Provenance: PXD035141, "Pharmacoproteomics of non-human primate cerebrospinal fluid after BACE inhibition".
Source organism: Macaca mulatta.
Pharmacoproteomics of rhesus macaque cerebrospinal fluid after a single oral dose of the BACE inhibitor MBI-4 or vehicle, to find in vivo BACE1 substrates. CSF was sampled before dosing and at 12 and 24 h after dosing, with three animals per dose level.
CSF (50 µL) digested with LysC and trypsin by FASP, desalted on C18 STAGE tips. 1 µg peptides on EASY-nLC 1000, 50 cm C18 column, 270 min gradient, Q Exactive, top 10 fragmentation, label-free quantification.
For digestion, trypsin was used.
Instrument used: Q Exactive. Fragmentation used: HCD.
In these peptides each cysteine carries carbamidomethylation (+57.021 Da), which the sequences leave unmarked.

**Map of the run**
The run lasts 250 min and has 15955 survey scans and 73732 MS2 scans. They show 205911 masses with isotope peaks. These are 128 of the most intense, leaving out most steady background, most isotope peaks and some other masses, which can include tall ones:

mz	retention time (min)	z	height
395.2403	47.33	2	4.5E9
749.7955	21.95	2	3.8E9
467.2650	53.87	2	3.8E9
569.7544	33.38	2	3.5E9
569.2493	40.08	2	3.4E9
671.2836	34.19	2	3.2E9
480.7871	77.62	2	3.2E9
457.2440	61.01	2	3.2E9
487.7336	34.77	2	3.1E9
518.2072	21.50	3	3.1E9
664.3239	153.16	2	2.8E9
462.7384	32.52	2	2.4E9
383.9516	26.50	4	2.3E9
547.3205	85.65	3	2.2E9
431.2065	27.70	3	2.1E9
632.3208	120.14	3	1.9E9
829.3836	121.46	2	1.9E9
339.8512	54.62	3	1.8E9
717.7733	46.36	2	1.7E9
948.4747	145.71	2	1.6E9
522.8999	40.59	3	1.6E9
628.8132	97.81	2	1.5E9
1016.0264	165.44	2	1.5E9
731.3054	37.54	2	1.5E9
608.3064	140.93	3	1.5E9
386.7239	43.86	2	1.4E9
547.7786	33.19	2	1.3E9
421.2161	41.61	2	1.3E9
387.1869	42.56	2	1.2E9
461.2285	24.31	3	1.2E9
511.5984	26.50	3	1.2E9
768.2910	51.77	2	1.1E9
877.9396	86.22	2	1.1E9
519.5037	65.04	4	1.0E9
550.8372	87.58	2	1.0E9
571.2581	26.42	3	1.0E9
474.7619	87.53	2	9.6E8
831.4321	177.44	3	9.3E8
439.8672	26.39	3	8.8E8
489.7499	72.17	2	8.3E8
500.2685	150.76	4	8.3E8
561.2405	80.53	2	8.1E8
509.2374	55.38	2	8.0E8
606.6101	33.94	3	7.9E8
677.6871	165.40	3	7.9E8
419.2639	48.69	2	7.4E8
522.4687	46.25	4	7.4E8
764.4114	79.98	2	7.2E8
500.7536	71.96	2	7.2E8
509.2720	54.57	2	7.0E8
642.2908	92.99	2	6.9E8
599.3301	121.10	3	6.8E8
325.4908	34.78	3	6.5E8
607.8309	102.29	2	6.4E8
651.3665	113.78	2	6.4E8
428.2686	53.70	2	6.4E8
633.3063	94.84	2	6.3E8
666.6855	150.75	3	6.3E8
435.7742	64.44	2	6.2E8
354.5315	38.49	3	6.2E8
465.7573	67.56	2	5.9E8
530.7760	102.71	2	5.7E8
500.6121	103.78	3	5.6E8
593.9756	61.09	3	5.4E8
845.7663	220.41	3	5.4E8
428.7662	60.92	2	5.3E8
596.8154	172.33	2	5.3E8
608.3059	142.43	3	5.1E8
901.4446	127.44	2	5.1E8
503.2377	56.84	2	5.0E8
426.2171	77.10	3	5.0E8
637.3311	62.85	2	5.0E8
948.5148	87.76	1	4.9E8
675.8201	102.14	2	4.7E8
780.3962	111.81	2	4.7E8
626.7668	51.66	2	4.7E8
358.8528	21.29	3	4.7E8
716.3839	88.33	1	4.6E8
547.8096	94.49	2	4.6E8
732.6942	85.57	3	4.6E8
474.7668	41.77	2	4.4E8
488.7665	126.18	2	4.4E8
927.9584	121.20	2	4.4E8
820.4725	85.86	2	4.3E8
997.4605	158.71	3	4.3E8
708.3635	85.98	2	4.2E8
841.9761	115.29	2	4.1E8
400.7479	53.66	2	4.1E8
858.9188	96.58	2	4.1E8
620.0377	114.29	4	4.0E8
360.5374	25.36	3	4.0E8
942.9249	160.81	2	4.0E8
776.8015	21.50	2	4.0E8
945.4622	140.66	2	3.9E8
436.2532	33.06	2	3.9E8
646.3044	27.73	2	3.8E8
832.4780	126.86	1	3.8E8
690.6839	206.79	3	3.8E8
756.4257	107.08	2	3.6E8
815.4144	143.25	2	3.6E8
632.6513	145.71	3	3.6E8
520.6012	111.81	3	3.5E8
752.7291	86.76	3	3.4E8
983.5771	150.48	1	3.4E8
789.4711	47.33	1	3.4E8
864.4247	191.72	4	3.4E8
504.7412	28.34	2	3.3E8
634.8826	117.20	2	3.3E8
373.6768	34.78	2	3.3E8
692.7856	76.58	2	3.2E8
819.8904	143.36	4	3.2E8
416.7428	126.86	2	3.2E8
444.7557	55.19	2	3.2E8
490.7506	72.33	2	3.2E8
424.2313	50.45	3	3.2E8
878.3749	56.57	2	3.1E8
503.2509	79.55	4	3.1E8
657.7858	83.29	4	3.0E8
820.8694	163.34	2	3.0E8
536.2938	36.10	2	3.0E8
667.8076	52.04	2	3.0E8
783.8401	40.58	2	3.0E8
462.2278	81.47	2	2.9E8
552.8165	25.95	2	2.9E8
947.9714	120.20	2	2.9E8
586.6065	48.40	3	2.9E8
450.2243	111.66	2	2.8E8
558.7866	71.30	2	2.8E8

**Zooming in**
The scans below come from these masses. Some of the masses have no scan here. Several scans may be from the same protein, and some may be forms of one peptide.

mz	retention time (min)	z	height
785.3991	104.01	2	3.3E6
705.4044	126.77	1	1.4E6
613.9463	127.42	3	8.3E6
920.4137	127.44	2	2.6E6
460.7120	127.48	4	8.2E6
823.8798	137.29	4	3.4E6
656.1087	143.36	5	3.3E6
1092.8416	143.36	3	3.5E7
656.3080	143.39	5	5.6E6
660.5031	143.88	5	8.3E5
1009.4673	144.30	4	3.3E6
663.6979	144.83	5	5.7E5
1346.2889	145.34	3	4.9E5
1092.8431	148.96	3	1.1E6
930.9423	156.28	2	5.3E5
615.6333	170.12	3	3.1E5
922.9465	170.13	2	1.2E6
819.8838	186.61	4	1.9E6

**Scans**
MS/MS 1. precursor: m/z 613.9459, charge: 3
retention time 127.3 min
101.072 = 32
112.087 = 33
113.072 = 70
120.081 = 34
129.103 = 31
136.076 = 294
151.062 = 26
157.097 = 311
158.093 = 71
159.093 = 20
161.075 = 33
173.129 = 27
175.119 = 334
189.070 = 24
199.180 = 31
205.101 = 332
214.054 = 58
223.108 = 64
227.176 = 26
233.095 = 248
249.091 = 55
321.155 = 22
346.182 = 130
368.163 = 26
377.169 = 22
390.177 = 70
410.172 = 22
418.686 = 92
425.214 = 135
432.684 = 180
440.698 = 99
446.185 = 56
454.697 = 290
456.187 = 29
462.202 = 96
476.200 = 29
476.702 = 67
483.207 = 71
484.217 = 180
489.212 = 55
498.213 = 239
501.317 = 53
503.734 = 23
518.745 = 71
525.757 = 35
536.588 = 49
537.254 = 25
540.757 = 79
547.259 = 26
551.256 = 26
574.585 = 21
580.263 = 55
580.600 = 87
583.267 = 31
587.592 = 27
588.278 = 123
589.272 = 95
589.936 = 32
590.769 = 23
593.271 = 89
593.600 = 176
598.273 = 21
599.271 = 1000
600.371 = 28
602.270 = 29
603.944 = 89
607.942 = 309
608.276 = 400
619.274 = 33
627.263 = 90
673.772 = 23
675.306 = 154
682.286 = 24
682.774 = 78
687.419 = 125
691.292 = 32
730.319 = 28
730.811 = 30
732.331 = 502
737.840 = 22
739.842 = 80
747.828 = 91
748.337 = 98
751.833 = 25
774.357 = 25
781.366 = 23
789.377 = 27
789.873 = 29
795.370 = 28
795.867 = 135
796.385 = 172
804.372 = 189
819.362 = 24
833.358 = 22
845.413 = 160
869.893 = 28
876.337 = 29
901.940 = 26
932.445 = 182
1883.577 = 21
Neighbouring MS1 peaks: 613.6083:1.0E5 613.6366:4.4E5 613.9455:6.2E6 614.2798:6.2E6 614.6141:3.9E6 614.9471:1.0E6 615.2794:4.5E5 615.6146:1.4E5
Interpretation: TMLLQPGESLGSYSYR and a calcium ion in place of two protons (+37.947 Da), position not fixed by the fragments
ID confidence: 0.90
Protein: Prostaglandin-H2 D-isomerase (PTGDS, F7EEW0)
Marked peaks: 101.072 Imm-Q, 112.087 Imm-R-NH3, 136.076 Imm-Y, 158.093 y1-NH3, 175.119 y1, 199.180 int. LL-CO, 205.101 a2, 227.176 int. LL, 233.095 b2, 321.155 y2-NH3, 346.182 b3, 425.214 y3, 536.588 y14^3, 580.263 y15^3, 580.600 y15^3 isotope, 588.278 y4, 607.942 p-H2O^3, 608.276 p-NH3^3, 627.263 y11^2, 675.306 y5, 682.286 y12-H2O^2, 682.774 y12-NH3^2, 691.292 y12^2, 732.331 y6, 747.828 y13^2, 795.370 y14-H2O^2, 795.867 y14-NH3^2, 804.372 y14^2, 845.413 y7, 869.893 y15^2, 932.445 y8

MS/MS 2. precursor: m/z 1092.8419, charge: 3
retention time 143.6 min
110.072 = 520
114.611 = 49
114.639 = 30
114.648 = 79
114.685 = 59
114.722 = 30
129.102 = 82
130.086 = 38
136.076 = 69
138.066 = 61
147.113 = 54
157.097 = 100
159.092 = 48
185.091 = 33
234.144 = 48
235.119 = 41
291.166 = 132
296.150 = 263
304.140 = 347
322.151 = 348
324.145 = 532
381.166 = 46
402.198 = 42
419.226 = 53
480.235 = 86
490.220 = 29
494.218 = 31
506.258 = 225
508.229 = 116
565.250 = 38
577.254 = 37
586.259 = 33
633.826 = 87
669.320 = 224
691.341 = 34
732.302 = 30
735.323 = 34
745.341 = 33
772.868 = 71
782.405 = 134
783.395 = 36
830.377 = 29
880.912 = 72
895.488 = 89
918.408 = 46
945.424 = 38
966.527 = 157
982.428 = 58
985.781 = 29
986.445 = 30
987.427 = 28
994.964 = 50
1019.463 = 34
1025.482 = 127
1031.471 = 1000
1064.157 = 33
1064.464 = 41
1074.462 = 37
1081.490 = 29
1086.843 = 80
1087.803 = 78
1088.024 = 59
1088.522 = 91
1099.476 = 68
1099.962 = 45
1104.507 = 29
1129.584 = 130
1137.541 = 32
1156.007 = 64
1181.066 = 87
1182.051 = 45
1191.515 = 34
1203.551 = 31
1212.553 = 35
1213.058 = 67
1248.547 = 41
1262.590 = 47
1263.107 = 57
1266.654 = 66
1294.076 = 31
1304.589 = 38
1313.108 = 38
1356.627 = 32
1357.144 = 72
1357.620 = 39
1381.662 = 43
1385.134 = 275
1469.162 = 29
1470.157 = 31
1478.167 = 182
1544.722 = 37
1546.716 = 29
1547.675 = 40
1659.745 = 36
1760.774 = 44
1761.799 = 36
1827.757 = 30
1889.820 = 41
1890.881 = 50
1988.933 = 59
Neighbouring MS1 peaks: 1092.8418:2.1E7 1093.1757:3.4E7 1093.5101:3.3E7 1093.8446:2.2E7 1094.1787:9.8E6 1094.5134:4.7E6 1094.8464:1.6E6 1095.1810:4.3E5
Interpretation: SPHWGSTYSVSVVETDYDHYALLYSQGSK
ID confidence: 0.99
Protein: Prostaglandin-H2 D-isomerase (PTGDS, F7EEW0)
Marked peaks: 110.072 Imm-H, 129.102 y1-H2O, 130.086 y1-NH3, 136.076 Imm-Y, 147.113 y1, 157.097 a2, 159.092 Imm-W, 185.091 b2, 234.144 y2, 235.119 int. PH, 291.166 y3, 296.150 int. HW-CO, 304.140 b3-H2O, 322.151 b3, 324.145 int. HW, 381.166 int. HWG, 402.198 y4-NH3, 419.226 y4, 480.235 a4, 490.220 b4-H2O, 506.258 y5, 508.229 b4, 565.250 b5, 586.259 b11-H2O^2, 633.826 y11^2, 669.320 y6, 691.341 y12^2, 735.323 b7-H2O, 772.868 y13^2, 782.405 y7, 830.377 y14^2, 880.912 y15^2, 895.488 y8, 945.424 y16^2, 966.527 y9, 986.445 y17-NH3^2, 994.964 y17^2, 1031.471 y27^3, 1074.462 b19^2, 1086.843 p-H2O^3, 1088.024 y19^2, 1088.522 y19^2 isotope, 1129.584 y10, 1137.541 y20^2, 1156.007 b20^2, 1181.066 y21^2, 1191.515 b21^2, 1262.590 y22^2, 1266.654 y11, 1304.589 b23^2, 1313.108 y23^2, 1356.627 y24^2, 1381.662 y12, 1385.134 y25^2, 1469.162 y26-H2O^2, 1478.167 y26^2, 1544.722 y13, 1546.716 y27^2, 1659.745 y14, 1889.820 y16, 1988.933 y17

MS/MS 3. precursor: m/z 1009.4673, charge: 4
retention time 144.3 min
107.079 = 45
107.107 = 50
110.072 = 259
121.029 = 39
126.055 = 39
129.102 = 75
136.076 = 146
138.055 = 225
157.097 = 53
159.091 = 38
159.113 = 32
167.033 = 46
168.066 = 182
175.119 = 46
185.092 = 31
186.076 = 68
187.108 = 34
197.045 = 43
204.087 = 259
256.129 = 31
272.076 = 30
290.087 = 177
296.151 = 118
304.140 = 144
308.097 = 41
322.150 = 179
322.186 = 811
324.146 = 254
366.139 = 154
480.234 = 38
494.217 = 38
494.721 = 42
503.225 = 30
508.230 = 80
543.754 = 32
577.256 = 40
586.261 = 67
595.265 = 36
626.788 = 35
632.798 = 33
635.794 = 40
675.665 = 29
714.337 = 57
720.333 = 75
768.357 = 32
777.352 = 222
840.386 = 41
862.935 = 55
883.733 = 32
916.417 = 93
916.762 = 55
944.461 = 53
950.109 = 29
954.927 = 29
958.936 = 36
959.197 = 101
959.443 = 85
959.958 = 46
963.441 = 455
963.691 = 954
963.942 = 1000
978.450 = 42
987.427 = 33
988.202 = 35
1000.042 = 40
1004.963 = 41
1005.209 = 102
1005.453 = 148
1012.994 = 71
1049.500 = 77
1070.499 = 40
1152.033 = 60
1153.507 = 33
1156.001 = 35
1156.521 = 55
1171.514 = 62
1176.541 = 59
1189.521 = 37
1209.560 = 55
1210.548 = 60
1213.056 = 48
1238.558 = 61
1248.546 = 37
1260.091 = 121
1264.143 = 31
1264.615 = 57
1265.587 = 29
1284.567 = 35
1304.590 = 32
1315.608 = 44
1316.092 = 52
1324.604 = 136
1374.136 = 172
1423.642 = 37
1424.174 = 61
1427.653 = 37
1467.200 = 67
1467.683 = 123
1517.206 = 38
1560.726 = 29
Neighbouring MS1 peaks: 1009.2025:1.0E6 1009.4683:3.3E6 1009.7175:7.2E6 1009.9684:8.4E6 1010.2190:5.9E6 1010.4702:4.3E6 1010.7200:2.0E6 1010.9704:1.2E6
Against scan 2, this peptide measures about 758.34 Da heavier. The peaks in common include that scan's b2, b3, b4, b20^2 and b23^2. Shifted by that mass, divided by the ion's charge: scan 2's y3 to 1049.500 (y10 here), y5 to 1264.615 (y12 here), y6 to 1427.653 (y13 here), y11^2 to 1012.994 (y18^2 here), y12^2 to 1070.499 (y19^2 here).
Interpretation: SPHWGSTYSVSVVETDYDHYALLYSQGSKGPGEDFR
ID confidence: 0.99
Protein: Prostaglandin-H2 D-isomerase (PTGDS, F7EEW0)
Marked peaks: 110.072 Imm-H, 136.076 Imm-Y, 157.097 a2, 159.091 Imm-W, 159.113 int. SV-CO, 175.119 y1, 185.092 b2, 187.108 int. SV, 296.151 int. HW-CO, 304.140 b3-H2O, 322.150 b3, 322.186 y2, 324.146 int. HW, 480.234 a4, 508.230 b4, 586.261 b11-H2O^2, 595.265 b11^2, 632.798 y12^2, 635.794 b12-H2O^2, 675.665 y18^3, 714.337 y13^2, 720.333 y6, 768.357 y20^3, 777.352 y7, 840.386 y22^3, 862.935 y16^2, 916.417 y24^3, 944.461 y17^2, 963.441 y34^4, 963.691 y34^4 isotope, 963.942 y34^4 2nd isotope, 978.450 y26^3, 1004.963 p-H2O^4, 1005.209 p-NH3^4, 1005.453 p-NH3^4 isotope, 1012.994 y18^2, 1049.500 y10, 1070.499 y19^2, 1152.033 y20^2, 1156.001 b20^2, 1171.514 b11-H2O, 1176.541 y32^3, 1189.521 b11, 1209.560 y21^2, 1238.558 b34^3, 1260.091 y22^2, 1264.615 y12, 1304.590 b23^2, 1315.608 y23-H2O^2, 1316.092 y23-NH3^2, 1324.604 y23^2, 1374.136 y24^2, 1423.642 y25^2, 1427.653 y13, 1467.200 y26^2

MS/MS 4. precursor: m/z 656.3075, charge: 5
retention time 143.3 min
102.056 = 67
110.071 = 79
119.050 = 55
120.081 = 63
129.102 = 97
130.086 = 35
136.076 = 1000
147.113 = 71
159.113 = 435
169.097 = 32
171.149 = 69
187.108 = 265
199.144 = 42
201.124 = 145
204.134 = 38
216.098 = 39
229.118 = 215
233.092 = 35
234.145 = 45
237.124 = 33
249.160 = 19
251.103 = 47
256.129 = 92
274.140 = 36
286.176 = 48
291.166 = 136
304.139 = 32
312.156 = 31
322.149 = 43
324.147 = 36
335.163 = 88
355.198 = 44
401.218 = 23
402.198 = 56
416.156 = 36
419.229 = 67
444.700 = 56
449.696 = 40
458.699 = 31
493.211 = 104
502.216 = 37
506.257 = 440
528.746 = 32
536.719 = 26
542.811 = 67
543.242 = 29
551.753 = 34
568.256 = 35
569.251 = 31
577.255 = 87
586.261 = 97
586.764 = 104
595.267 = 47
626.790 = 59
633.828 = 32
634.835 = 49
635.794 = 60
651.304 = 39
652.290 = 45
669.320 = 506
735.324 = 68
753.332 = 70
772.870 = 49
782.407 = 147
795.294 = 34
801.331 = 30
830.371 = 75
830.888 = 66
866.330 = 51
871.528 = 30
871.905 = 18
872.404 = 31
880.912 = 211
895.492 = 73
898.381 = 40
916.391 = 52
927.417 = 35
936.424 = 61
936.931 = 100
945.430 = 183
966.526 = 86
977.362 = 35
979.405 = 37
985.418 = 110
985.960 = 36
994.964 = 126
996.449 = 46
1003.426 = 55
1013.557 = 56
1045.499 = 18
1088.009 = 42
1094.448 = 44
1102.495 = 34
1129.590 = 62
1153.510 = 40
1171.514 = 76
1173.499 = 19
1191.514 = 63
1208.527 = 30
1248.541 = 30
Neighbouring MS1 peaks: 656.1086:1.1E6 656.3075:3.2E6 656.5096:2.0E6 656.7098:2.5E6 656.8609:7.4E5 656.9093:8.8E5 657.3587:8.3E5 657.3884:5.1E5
Interpretation: SPHWGSTYSVSVVETDYDHYALLYSQGSK with an M+1 precursor
ID confidence: 0.99
Protein: Prostaglandin-H2 D-isomerase (PTGDS, F7EEW0)
Marked peaks: 102.056 Imm-E, 110.071 Imm-H, 129.102 y1-H2O, 130.086 y1-NH3, 136.076 Imm-Y, 147.113 y1, 159.113 int. SV-CO, 169.097 int. SV-H2O, 171.149 int. VV-CO, 187.108 int. SV, 199.144 int. VV, 201.124 int. VE-CO, 216.098 int. SQ, 229.118 int. VE, 233.092 int. YS-H2O, 234.145 y2, 251.103 int. YS, 274.140 y3-NH3, 286.176 int. VSV, 291.166 y3, 304.139 b3-H2O, 322.149 b3, 324.147 int. HW, 335.163 y6^2, 401.218 y4-H2O, 402.198 y4-NH3, 416.156 int. YDH, 419.229 y4, 449.696 b8-H2O^2, 458.699 b8^2, 493.211 b9-H2O^2, 502.216 b9^2, 506.257 y5, 551.753 b10^2, 586.261 b11-H2O^2, 586.764 b11-H2O^2 isotope, 595.267 b11^2, 633.828 y11^2, 635.794 b12-H2O^2, 651.304 y6-H2O, 652.290 b6, 669.320 y6, 735.324 b7-H2O, 753.332 b7, 772.870 y13^2, 782.407 y7, 871.905 y15-H2O^2, 872.404 y15-NH3^2, 880.912 y15^2, 895.492 y8, 898.381 b8-H2O, 916.391 b8, 936.424 y16-H2O^2, 936.931 y16-H2O^2 isotope, 945.430 y16^2, 966.526 y9, 985.418 b9-H2O, 985.960 y17-H2O^2, 994.964 y17^2, 1003.426 b9, 1088.009 y19^2, 1102.495 b10, 1129.590 y10, 1171.514 b11-H2O, 1191.514 b21^2

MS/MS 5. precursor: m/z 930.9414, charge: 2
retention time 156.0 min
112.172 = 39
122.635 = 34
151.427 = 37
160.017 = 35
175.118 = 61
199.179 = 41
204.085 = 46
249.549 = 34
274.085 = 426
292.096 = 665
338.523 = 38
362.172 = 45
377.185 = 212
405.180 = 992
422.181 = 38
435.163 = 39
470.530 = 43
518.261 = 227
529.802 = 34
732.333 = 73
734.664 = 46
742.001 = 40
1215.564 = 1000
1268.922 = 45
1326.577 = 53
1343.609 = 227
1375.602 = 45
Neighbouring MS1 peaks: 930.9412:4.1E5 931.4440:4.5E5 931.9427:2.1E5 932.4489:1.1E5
Interpretation: [+43.0058]-TM[+15.9949]LLQPGESLGSYSYR
ID confidence: 0.40
Protein: Prostaglandin-H2 D-isomerase (PTGDS, F7EEW0), if the peptide is right
Marked peaks: 175.118 y1, 274.085 b2-H2O, 292.096 b2, 377.185 a3, 405.180 b3, 518.261 b4, 732.333 y6, 1215.564 y11, 1326.577 y12-NH3, 1343.609 y12

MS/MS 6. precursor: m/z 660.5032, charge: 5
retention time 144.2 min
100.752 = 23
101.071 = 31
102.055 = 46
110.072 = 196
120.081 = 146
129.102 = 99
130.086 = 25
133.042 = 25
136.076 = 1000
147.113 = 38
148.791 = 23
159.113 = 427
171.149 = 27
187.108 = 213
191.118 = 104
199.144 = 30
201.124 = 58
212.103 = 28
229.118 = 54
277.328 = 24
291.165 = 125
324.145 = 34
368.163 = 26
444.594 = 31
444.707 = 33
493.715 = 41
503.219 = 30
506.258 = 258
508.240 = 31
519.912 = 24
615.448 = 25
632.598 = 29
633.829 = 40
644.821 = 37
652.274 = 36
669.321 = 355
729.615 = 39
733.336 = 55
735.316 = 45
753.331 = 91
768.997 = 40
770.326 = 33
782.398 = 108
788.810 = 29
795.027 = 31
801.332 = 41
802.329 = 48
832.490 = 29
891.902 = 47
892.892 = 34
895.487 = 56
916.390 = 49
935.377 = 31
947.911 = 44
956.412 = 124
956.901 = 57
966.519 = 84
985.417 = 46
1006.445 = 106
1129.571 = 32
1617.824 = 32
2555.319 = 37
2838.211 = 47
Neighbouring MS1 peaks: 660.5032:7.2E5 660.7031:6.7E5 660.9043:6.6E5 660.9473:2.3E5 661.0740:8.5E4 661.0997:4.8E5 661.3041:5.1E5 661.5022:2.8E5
Compared with scan 2, this peptide measures about 21.98 Da heavier. Shared peaks include that scan's y3, y5, y6, y7, y8, y9, y10 and y11^2. Moved by the same mass, divided by the ion's charge: that scan's y15^2 to 891.902, y16^2 to 956.412.
Interpretation: SPHWGSTYSVSVVETDYDHYALLYSQGSK plus a sodium ion in place of a proton (+21.982 Da), site not determined
ID confidence: 0.90
Protein: Prostaglandin-H2 D-isomerase (PTGDS, F7EEW0)
Marked peaks: 101.071 Imm-Q, 102.055 Imm-E, 110.072 Imm-H, 129.102 y1-H2O, 130.086 y1-NH3, 136.076 Imm-Y, 147.113 y1, 159.113 int. SV-CO, 171.149 int. VV-CO, 187.108 int. SV, 199.144 int. VV, 201.124 int. VE-CO, 229.118 int. VE, 291.165 y3, 324.145 int. HW, 368.163 b7-H2O^2, 506.258 y5, 508.240 b4, 633.829 y11^2, 652.274 b6, 669.321 y6, 735.316 b7-H2O, 753.331 b7, 782.398 y7, 795.027 y21^3, 891.902 y15^2, 895.487 y8, 916.390 b8, 947.911 y16-NH3^2, 956.412 y16^2, 966.519 y9, 985.417 b9-H2O, 1129.571 y10

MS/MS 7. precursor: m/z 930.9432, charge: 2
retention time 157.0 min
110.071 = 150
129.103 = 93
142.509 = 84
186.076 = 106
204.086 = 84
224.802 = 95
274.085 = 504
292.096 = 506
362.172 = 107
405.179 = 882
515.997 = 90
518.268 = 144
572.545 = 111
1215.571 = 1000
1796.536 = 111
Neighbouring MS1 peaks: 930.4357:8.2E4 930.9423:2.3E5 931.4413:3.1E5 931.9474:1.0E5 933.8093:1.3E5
Interpretation: [+43.0058]-TM[+15.9949]LLQPGESLGSYSYR
ID confidence: 0.40
Protein: Prostaglandin-H2 D-isomerase (PTGDS, F7EEW0), if the peptide is right
Marked peaks: 274.085 b2-H2O, 292.096 b2, 405.179 b3, 518.268 b4, 1215.571 y11

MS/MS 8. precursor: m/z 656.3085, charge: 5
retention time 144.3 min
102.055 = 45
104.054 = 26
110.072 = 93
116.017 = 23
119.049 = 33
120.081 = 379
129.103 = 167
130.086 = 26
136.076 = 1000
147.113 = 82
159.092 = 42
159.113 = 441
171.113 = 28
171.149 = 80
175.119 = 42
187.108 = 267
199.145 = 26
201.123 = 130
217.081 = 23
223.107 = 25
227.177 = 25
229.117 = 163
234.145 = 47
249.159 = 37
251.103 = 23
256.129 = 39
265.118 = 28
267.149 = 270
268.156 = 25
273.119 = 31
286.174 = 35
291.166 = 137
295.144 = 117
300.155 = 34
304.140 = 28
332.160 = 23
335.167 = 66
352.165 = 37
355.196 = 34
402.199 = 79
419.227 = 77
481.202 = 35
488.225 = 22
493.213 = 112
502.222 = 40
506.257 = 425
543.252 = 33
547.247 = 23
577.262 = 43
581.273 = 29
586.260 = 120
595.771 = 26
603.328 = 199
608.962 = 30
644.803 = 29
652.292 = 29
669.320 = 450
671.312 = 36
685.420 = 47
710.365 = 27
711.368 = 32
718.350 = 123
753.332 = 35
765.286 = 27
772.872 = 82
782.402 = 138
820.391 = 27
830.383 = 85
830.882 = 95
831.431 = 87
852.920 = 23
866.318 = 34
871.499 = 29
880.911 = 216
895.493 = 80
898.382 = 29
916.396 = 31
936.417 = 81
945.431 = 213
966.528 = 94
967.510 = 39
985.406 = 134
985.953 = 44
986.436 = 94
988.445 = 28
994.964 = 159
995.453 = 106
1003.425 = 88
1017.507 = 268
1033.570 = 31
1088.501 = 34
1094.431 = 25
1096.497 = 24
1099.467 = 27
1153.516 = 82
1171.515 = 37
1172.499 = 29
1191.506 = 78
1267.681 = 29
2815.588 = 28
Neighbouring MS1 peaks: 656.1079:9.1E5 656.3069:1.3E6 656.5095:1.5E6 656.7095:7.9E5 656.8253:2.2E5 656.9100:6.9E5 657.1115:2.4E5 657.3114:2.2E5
Interpretation: SPHWGSTYSVSVVETDYDHYALLYSQGSK with an M+1 precursor
ID confidence: 0.99
Protein: Prostaglandin-H2 D-isomerase (PTGDS, F7EEW0)
Marked peaks: 102.055 Imm-E, 110.072 Imm-H, 129.103 y1-H2O, 130.086 y1-NH3, 136.076 Imm-Y, 147.113 y1, 159.092 Imm-W, 159.113 int. SV-CO, 171.149 int. VV-CO, 187.108 int. SV, 199.145 int. VV, 201.123 int. VE-CO, 217.081 int. TD, 223.107 int. YS-CO, 227.177 int. LL, 229.117 int. VE, 234.145 y2, 251.103 int. YS, 265.118 int. TY, 273.119 int. SQG, 286.174 int. VSV, 291.166 y3, 304.140 b3-H2O, 335.167 y6^2, 402.199 y4-NH3, 419.227 y4, 493.213 b9-H2O^2, 502.222 b9^2, 506.257 y5, 547.247 b5-H2O, 586.260 b11-H2O^2, 644.803 b12^2, 652.292 b6, 669.320 y6, 753.332 b7, 772.872 y13^2, 782.402 y7, 830.383 y14^2, 830.882 y14^2 isotope, 880.911 y15^2, 895.493 y8, 898.382 b8-H2O, 916.396 b8, 936.417 y16-H2O^2, 945.431 y16^2, 966.528 y9, 985.406 b9-H2O, 985.953 y17-H2O^2, 994.964 y17^2, 1003.425 b9, 1171.515 b11-H2O, 1191.506 b21^2

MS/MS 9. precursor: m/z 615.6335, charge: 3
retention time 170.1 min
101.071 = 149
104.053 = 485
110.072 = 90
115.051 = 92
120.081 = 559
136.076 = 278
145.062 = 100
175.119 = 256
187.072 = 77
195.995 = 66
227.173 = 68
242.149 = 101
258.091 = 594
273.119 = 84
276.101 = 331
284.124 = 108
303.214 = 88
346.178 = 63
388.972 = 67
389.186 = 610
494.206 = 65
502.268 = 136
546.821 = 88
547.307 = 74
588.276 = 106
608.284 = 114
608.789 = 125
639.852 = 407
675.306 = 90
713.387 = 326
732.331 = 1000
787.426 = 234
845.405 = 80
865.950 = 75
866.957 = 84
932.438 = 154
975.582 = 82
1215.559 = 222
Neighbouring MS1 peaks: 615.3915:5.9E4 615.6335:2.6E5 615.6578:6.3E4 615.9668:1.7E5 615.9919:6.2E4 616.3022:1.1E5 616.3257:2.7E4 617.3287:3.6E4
Against scan 1, the neutral mass is about 5.06 Da heavier. The peaks in common include scan 1's y1, y4, y5, y6, y7 and y8.
Interpretation: [+43.0058]-TMLLQPGESLGSYSYR
ID confidence: 0.90
Protein: Prostaglandin-H2 D-isomerase (PTGDS, F7EEW0)
Marked peaks: 101.071 Imm-Q, 104.053 Imm-M, 136.076 Imm-Y, 145.062 b1, 175.119 y1, 187.072 int. GE, 227.173 int. LL, 242.149 int. LQ, 258.091 b2-H2O, 276.101 b2, 284.124 int. PGE, 389.186 b3, 502.268 b4, 588.276 y4, 608.284 y11^2, 608.789 y11^2 isotope, 675.306 y5, 732.331 y6, 845.405 y7, 932.438 y8, 1215.559 y11

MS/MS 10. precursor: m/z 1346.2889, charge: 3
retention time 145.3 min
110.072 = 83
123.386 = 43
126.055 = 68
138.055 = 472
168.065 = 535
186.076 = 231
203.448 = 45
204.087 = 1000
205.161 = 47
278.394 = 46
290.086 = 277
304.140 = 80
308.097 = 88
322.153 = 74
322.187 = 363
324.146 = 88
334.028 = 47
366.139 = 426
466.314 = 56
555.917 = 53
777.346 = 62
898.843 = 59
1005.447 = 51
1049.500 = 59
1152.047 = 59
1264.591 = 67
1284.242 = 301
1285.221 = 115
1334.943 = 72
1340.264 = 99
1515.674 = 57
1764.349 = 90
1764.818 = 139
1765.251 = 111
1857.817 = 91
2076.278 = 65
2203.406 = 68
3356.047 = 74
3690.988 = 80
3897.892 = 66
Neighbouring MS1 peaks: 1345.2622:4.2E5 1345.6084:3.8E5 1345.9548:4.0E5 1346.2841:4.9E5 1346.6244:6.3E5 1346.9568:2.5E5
Interpretation: SPHWGSTYSVSVVETDYDHYALLYSQGSKGPGEDFR with an M+2 precursor
ID confidence: 0.60
Protein: Prostaglandin-H2 D-isomerase (PTGDS, F7EEW0), if the peptide is right
Marked peaks: 110.072 Imm-H, 304.140 b3-H2O, 322.153 b3, 322.187 y2, 777.346 y7, 1049.500 y10, 1152.047 y20^2, 1264.591 y12, 1764.349 y32^2

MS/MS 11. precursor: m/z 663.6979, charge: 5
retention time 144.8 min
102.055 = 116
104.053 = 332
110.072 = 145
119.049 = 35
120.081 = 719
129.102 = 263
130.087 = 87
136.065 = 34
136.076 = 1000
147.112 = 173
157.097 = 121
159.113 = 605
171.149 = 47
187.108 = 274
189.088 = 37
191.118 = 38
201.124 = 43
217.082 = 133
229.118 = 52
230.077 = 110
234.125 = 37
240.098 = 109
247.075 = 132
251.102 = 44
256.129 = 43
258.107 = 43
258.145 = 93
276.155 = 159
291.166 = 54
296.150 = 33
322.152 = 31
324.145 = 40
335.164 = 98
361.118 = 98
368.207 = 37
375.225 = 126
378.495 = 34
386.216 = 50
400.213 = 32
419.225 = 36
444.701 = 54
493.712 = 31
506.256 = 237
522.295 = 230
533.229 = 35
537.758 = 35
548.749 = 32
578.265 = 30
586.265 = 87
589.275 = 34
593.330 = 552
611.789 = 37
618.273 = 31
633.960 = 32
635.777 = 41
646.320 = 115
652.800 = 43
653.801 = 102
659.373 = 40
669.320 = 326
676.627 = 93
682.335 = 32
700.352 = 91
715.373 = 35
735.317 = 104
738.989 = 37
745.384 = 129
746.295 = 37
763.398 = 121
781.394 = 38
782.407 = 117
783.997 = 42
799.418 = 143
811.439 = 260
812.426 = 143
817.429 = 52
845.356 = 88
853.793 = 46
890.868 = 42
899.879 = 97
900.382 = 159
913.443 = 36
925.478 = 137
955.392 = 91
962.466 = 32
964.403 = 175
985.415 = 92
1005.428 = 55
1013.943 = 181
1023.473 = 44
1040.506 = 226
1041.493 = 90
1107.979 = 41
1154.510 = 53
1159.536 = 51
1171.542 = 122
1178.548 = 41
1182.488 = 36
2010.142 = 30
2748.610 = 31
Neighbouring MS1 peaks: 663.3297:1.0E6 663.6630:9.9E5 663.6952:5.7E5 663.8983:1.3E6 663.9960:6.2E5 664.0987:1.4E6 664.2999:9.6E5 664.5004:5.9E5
Interpretation: SPHWGSTYSVSVVETDYDHYALLYSQGSK, carrying a calcium ion in place of two protons (+37.947 Da) at an undetermined site
ID confidence: 0.40
Protein: Prostaglandin-H2 D-isomerase (PTGDS, F7EEW0), if the peptide is right
Marked peaks: 102.055 Imm-E, 110.072 Imm-H, 129.102 y1-H2O, 130.087 y1-NH3, 136.076 Imm-Y, 147.112 y1, 157.097 a2, 291.166 y3, 322.152 b3, 335.164 y6^2, 419.225 y4, 506.256 y5, 586.265 b11-H2O^2, 669.320 y6, 682.335 y12-H2O^2, 735.317 b7-H2O, 782.407 y7, 890.868 y15-H2O^2, 899.879 y15^2, 900.382 y15^2 isotope, 955.392 y16-H2O^2, 964.403 y16^2, 985.415 b9-H2O, 1005.428 y17-NH3^2, 1013.943 y17^2

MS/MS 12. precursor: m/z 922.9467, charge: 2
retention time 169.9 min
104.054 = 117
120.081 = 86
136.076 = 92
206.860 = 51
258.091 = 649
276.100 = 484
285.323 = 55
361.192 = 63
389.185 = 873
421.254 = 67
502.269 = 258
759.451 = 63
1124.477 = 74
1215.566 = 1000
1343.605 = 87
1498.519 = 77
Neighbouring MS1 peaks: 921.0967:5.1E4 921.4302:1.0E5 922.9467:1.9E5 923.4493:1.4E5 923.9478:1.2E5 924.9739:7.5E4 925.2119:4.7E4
Interpretation: [+43.0058]-TMLLQPGESLGSYSYR
ID confidence: 0.40
Protein: Prostaglandin-H2 D-isomerase (PTGDS, F7EEW0), if the peptide is right
Marked peaks: 104.054 Imm-M, 136.076 Imm-Y, 258.091 b2-H2O, 276.100 b2, 361.192 a3, 389.185 b3, 502.269 b4, 1215.566 y11

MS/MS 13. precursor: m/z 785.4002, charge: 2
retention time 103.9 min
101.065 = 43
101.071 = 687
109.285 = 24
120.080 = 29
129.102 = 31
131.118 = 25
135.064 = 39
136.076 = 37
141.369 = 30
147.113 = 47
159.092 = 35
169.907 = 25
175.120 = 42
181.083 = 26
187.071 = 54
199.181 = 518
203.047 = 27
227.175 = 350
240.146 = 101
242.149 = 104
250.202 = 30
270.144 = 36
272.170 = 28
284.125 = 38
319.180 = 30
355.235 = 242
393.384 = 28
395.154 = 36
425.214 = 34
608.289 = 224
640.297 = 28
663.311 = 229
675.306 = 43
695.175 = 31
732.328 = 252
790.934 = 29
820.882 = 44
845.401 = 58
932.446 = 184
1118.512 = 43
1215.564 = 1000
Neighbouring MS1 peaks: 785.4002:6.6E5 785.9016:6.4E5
Compared with scan 1, the neutral mass is about 270.03 Da lighter. The peaks in common include scan 1's y1, y3, y5, y6 and y8.
Interpretation: LLQPGESLGSYSYR
ID confidence: 0.99
Protein: Prostaglandin-H2 D-isomerase (PTGDS, F7EEW0)
Marked peaks: 101.071 Imm-Q, 136.076 Imm-Y, 175.120 y1, 187.071 int. GE, 199.181 a2, 227.175 b2, 242.149 int. LQ, 284.125 int. PGE, 355.235 b3, 395.154 int. GSYS, 425.214 y3, 608.289 y11^2, 663.311 y12-H2O^2, 675.306 y5, 732.328 y6, 932.446 y8, 1118.512 y10, 1215.564 y11

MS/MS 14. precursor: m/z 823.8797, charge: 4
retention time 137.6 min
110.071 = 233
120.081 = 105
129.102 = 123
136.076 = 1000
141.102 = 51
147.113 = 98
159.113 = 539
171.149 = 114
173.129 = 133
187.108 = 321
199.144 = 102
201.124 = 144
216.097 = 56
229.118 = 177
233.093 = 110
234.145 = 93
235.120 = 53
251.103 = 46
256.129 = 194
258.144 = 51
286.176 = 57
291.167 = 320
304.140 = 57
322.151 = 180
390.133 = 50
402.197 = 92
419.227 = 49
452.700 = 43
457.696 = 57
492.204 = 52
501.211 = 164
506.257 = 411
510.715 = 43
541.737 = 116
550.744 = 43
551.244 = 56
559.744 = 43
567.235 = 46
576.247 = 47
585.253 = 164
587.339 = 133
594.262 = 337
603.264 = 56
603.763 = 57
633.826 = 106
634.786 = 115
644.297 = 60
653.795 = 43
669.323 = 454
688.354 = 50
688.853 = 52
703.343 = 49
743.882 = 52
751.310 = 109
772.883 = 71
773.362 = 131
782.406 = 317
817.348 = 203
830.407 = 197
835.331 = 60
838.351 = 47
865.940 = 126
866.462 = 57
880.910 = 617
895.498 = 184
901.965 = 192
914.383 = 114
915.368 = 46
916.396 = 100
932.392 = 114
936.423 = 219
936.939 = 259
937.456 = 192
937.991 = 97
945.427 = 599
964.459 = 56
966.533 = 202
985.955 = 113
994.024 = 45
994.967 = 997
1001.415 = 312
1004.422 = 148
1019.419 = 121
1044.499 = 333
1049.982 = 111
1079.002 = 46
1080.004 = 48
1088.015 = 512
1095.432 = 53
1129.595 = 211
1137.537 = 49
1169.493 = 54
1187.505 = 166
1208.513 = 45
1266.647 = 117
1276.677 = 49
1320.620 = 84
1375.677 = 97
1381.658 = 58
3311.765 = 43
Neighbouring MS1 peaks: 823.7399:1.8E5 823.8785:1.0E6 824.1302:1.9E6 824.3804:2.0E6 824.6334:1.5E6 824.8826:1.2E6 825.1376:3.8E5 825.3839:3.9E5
Compared with scan 2, the neutral mass is about 15.99 Da heavier. Recurring here: scan 2's y11^2, y12, y13^2, y15^2, y16^2, y17^2, y19^2 and y20^2.
Interpretation: SPHW[+15.9949]GSTYSVSVVETDYDHYALLYSQGSK
ID confidence: 0.70
Protein: Prostaglandin-H2 D-isomerase (PTGDS, F7EEW0), if the peptide is right
Marked peaks: 110.071 Imm-H, 129.102 y1-H2O, 136.076 Imm-Y, 147.113 y1, 159.113 int. SV-CO, 171.149 int. VV-CO, 187.108 int. SV, 199.144 int. VV, 201.124 int. VE-CO, 216.097 int. SQ, 229.118 int. VE, 233.093 int. YS-H2O, 234.145 y2, 235.120 int. PH, 251.103 int. YS, 286.176 int. VSV, 291.167 y3, 304.140 b3-H2O, 322.151 b3, 402.197 y4-NH3, 419.227 y4, 457.696 b8-H2O^2, 501.211 b9-H2O^2, 506.257 y5, 550.744 b10-H2O^2, 551.244 b10-H2O^2 isotope, 559.744 b10^2, 594.262 b11-H2O^2, 603.264 b11^2, 603.763 b11^2 isotope, 633.826 y11^2, 669.323 y6, 751.310 b7-H2O, 772.883 y13^2, 782.406 y7, 880.910 y15^2, 895.498 y8, 914.383 b8-H2O, 932.392 b8, 936.423 y16-H2O^2, 945.427 y16^2, 966.533 y9, 985.955 y17-H2O^2, 994.967 y17^2, 1001.415 b9-H2O, 1019.419 b9, 1044.499 y18^2, 1079.002 y19-H2O^2, 1088.015 y19^2, 1129.595 y10, 1137.537 y20^2, 1187.505 b11-H2O, 1266.647 y11, 1381.658 y12

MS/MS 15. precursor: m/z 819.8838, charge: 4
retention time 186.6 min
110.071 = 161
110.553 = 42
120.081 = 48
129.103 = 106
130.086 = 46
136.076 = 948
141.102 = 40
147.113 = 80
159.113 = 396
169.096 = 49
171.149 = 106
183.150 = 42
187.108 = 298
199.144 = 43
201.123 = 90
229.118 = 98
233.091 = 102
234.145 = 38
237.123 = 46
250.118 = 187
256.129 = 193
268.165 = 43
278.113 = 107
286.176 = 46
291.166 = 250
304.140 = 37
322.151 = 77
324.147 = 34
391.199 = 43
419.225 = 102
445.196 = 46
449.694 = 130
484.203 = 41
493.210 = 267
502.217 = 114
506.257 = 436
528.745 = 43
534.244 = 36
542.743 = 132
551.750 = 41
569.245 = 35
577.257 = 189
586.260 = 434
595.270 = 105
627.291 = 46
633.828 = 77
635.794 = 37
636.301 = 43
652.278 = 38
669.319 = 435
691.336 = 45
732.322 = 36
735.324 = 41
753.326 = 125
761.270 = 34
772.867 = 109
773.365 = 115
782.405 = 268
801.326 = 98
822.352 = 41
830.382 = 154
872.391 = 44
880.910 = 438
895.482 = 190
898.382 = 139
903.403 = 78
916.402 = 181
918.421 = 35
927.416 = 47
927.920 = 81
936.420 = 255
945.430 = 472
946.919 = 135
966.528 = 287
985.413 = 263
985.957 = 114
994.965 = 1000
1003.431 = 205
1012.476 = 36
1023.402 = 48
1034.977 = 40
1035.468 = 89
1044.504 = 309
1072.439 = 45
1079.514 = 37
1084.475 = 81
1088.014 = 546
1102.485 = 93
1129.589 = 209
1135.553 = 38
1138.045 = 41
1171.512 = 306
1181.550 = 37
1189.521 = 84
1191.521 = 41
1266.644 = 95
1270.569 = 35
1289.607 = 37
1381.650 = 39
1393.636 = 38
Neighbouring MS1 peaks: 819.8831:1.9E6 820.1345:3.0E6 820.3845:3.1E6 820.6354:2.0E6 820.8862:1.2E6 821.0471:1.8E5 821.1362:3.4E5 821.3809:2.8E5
The same neutral mass as scan 2, at another charge, but 43 min later. Recurring here: scan 2's y11^2, y12^2, y13^2, y14^2, y15^2, y16^2, y17^2 and y19^2.
Interpretation: SPHWGSTYSVSVVETDYDHYALLYSQGSK
ID confidence: 0.99
Protein: Prostaglandin-H2 D-isomerase (PTGDS, F7EEW0)
Marked peaks: 110.071 Imm-H, 129.103 y1-H2O, 130.086 y1-NH3, 136.076 Imm-Y, 147.113 y1, 159.113 int. SV-CO, 169.096 int. SV-H2O, 171.149 int. VV-CO, 187.108 int. SV, 199.144 int. VV, 201.123 int. VE-CO, 229.118 int. VE, 234.145 y2, 268.165 int. VSV-H2O, 286.176 int. VSV, 291.166 y3, 304.140 b3-H2O, 322.151 b3, 324.147 int. HW, 419.225 y4, 449.694 b8-H2O^2, 493.210 b9-H2O^2, 502.217 b9^2, 506.257 y5, 542.743 b10-H2O^2, 551.750 b10^2, 586.260 b11-H2O^2, 595.270 b11^2, 633.828 y11^2, 635.794 b12-H2O^2, 636.301 b12-H2O^2 isotope, 652.278 b6, 669.319 y6, 691.336 y12^2, 735.324 b7-H2O, 753.326 b7, 772.867 y13^2, 773.365 y13^2 isotope, 782.405 y7, 830.382 y14^2, 872.391 y15-NH3^2, 880.910 y15^2, 895.482 y8, 898.382 b8-H2O, 916.402 b8, 936.420 y16-H2O^2, 945.430 y16^2, 966.528 y9, 985.413 b9-H2O, 985.957 y17-H2O^2, 994.965 y17^2, 1003.431 b9, 1044.504 y18^2, 1079.514 y19-NH3^2, 1084.475 b10-H2O, 1088.014 y19^2, 1102.485 b10, 1129.589 y10, 1171.512 b11-H2O, 1189.521 b11, 1191.521 b21^2, 1266.644 y11, 1270.569 b12-H2O

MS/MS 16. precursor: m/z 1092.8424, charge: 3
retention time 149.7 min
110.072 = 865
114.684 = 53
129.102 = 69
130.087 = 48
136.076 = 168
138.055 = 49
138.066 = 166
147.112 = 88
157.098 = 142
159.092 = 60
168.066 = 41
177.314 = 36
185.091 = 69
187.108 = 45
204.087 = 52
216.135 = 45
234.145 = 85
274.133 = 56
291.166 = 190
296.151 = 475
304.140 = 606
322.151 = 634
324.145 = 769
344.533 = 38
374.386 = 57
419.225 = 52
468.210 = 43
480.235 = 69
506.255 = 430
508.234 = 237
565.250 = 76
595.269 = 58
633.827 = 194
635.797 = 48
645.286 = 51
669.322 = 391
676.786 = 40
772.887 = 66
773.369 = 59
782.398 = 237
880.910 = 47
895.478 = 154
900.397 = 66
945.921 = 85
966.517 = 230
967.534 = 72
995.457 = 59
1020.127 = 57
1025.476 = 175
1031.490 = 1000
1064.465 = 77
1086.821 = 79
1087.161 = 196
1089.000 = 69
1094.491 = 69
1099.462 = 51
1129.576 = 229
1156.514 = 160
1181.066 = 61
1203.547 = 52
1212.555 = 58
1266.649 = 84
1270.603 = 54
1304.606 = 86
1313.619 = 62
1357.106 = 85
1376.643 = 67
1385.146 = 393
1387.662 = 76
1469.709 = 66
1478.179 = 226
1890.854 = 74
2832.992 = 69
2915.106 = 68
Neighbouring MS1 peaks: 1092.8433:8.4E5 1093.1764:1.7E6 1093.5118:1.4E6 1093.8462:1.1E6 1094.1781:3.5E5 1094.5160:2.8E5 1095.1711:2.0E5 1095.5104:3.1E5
The same neutral mass as scan 15, in a different charge state, but 37 min earlier. Shared peaks include scan 15's y6, y7, y8, y9, y10, y11, y11^2 and y15^2.
Interpretation: SPHWGSTYSVSVVETDYDHYALLYSQGSK
ID confidence: 0.99
Protein: Prostaglandin-H2 D-isomerase (PTGDS, F7EEW0)
Marked peaks: 110.072 Imm-H, 129.102 y1-H2O, 130.087 y1-NH3, 136.076 Imm-Y, 147.112 y1, 157.098 a2, 159.092 Imm-W, 185.091 b2, 187.108 int. SV, 216.135 y2-H2O, 234.145 y2, 291.166 y3, 296.151 int. HW-CO, 304.140 b3-H2O, 322.151 b3, 324.145 int. HW, 419.225 y4, 480.235 a4, 506.255 y5, 508.234 b4, 565.250 b5, 595.269 b11^2, 633.827 y11^2, 635.797 b12-H2O^2, 669.322 y6, 782.398 y7, 880.910 y15^2, 895.478 y8, 966.517 y9, 1087.161 p-NH3^3, 1129.576 y10, 1181.066 y21^2, 1266.649 y11, 1304.606 b23^2, 1376.643 y25-NH3^2, 1385.146 y25^2, 1387.662 b13, 1478.179 y26^2

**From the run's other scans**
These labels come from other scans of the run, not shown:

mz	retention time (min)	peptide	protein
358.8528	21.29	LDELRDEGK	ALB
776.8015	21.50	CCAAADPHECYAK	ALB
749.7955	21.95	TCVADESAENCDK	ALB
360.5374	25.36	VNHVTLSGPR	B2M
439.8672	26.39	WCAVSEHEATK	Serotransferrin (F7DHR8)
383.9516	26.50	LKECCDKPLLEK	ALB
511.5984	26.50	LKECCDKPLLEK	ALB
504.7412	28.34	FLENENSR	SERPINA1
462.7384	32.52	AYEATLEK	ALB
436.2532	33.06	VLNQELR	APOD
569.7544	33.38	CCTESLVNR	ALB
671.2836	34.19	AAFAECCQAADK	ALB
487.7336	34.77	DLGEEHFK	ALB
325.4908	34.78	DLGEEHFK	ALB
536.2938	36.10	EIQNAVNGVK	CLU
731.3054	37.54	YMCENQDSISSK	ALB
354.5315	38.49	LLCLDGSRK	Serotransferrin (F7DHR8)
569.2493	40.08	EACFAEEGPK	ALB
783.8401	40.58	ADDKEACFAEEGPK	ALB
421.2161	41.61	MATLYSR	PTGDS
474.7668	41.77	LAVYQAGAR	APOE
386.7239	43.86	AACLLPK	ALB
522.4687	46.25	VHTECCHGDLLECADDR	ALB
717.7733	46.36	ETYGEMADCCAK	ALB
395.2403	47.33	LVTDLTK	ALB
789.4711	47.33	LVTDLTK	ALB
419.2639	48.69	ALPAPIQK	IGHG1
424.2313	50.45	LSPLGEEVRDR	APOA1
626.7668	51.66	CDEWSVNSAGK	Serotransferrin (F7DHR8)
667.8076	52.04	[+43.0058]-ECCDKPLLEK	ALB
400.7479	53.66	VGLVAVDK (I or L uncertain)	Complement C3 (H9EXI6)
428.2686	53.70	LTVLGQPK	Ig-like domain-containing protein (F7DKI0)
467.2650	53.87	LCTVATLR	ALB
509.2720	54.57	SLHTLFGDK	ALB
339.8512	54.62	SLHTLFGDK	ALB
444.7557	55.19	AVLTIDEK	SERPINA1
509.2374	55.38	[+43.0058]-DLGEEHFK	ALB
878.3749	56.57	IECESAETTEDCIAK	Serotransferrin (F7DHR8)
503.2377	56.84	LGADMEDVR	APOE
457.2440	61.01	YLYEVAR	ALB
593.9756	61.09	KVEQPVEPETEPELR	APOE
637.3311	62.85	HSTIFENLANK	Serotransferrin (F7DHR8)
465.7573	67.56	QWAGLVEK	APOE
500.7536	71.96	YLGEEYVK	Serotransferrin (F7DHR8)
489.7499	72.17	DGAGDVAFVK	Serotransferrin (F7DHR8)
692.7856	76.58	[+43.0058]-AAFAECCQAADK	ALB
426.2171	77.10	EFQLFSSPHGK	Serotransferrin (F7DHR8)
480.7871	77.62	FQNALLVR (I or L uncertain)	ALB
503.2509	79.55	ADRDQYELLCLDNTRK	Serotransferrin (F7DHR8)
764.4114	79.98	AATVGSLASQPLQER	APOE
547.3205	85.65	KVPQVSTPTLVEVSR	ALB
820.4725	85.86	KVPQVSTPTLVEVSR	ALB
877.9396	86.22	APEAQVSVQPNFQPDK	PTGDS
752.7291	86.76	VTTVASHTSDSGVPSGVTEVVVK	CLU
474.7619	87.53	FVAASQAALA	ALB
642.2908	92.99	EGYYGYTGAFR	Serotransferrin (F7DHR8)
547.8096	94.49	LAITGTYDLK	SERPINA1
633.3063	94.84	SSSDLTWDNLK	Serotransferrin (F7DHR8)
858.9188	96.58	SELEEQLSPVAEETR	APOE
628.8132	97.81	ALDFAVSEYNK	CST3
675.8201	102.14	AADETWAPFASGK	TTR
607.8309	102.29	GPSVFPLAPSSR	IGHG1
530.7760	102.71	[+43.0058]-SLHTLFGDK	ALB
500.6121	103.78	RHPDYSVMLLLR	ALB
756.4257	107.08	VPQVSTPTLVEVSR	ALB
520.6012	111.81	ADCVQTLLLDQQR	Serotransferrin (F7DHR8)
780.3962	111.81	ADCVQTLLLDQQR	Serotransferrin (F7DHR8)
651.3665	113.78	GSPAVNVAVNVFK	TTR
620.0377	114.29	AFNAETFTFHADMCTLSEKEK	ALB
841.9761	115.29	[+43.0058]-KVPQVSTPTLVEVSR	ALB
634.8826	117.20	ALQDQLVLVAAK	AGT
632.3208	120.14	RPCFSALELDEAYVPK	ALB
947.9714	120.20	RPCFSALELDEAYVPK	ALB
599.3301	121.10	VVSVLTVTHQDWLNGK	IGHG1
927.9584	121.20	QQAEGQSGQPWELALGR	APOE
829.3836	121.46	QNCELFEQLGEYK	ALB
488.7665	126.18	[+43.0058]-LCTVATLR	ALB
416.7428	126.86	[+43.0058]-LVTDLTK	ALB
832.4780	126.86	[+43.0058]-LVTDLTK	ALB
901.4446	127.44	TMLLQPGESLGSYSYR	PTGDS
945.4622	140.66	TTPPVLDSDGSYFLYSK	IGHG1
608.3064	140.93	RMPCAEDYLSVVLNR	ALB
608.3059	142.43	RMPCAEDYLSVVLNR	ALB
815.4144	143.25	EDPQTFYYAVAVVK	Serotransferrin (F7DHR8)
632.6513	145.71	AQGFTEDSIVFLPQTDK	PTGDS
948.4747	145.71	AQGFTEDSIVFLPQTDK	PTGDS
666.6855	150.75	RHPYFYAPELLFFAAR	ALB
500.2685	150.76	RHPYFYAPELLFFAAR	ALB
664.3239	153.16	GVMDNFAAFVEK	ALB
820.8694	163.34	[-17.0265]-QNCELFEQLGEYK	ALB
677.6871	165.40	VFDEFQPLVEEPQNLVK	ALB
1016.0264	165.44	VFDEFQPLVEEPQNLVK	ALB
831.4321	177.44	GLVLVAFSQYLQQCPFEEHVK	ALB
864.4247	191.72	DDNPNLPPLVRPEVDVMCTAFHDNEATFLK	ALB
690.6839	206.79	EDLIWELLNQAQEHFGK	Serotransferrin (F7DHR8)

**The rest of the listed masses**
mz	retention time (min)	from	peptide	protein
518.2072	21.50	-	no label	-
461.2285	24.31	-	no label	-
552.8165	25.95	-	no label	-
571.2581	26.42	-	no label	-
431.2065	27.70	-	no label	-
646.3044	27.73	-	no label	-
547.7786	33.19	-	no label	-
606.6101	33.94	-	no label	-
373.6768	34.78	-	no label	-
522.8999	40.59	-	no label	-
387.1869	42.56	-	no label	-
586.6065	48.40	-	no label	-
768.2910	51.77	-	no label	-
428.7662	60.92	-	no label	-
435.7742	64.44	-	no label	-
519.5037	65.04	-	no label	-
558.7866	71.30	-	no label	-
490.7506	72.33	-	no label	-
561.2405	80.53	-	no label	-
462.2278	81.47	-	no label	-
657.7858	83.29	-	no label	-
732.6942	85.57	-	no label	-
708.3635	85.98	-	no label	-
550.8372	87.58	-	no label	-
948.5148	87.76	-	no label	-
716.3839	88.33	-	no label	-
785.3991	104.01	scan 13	LLQPGESLGSYSYR	PTGDS
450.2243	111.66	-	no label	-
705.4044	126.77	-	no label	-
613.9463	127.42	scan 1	TMLLQPGESLGSYSYR plus a calcium ion in place of two protons (+37.947 Da), site not determined	PTGDS
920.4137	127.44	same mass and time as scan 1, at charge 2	TMLLQPGESLGSYSYR and a calcium ion in place of two protons (+37.947 Da), position not fixed by the fragments	PTGDS
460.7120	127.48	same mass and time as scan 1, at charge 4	TMLLQPGESLGSYSYR plus a calcium ion in place of two protons (+37.947 Da), site not determined	PTGDS
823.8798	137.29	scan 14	SPHW[+15.9949]GSTYSVSVVETDYDHYALLYSQGSK (uncertain)	PTGDS, if the peptide is right
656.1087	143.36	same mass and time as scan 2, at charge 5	SPHWGSTYSVSVVETDYDHYALLYSQGSK	PTGDS
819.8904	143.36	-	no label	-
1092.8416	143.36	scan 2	SPHWGSTYSVSVVETDYDHYALLYSQGSK	PTGDS
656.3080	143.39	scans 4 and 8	SPHWGSTYSVSVVETDYDHYALLYSQGSK with an M+1 precursor	PTGDS
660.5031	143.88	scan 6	SPHWGSTYSVSVVETDYDHYALLYSQGSK plus a sodium ion in place of a proton (+21.982 Da), site not determined	PTGDS
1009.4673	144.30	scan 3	SPHWGSTYSVSVVETDYDHYALLYSQGSKGPGEDFR	PTGDS
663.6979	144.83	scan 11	SPHWGSTYSVSVVETDYDHYALLYSQGSK plus a calcium ion in place of two protons (+37.947 Da), site not determined (only a guess)	PTGDS, if the peptide is right
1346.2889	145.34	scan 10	SPHWGSTYSVSVVETDYDHYALLYSQGSKGPGEDFR with an M+2 precursor (uncertain)	PTGDS, if the peptide is right
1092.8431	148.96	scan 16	SPHWGSTYSVSVVETDYDHYALLYSQGSK	PTGDS
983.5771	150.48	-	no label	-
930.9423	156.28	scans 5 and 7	[+43.0058]-TM[+15.9949]LLQPGESLGSYSYR (only a guess)	PTGDS, if the peptide is right
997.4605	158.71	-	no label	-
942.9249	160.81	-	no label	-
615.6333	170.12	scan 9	[+43.0058]-TMLLQPGESLGSYSYR	PTGDS
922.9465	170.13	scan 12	[+43.0058]-TMLLQPGESLGSYSYR (only a guess)	PTGDS, if the peptide is right
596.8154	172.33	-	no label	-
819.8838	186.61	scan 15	SPHWGSTYSVSVVETDYDHYALLYSQGSK	PTGDS
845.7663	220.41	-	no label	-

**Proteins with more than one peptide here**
- Scans 1, 2, 3, 4, 6, 8, 9, 13, 15 and 16: 4 peptides of Prostaglandin-H2 D-isomerase (PTGDS, F7EEW0). These scans cover residues 93-144 of its 190 residues. Scans 5, 7, 10, 11, 12 and 14 may belong here too.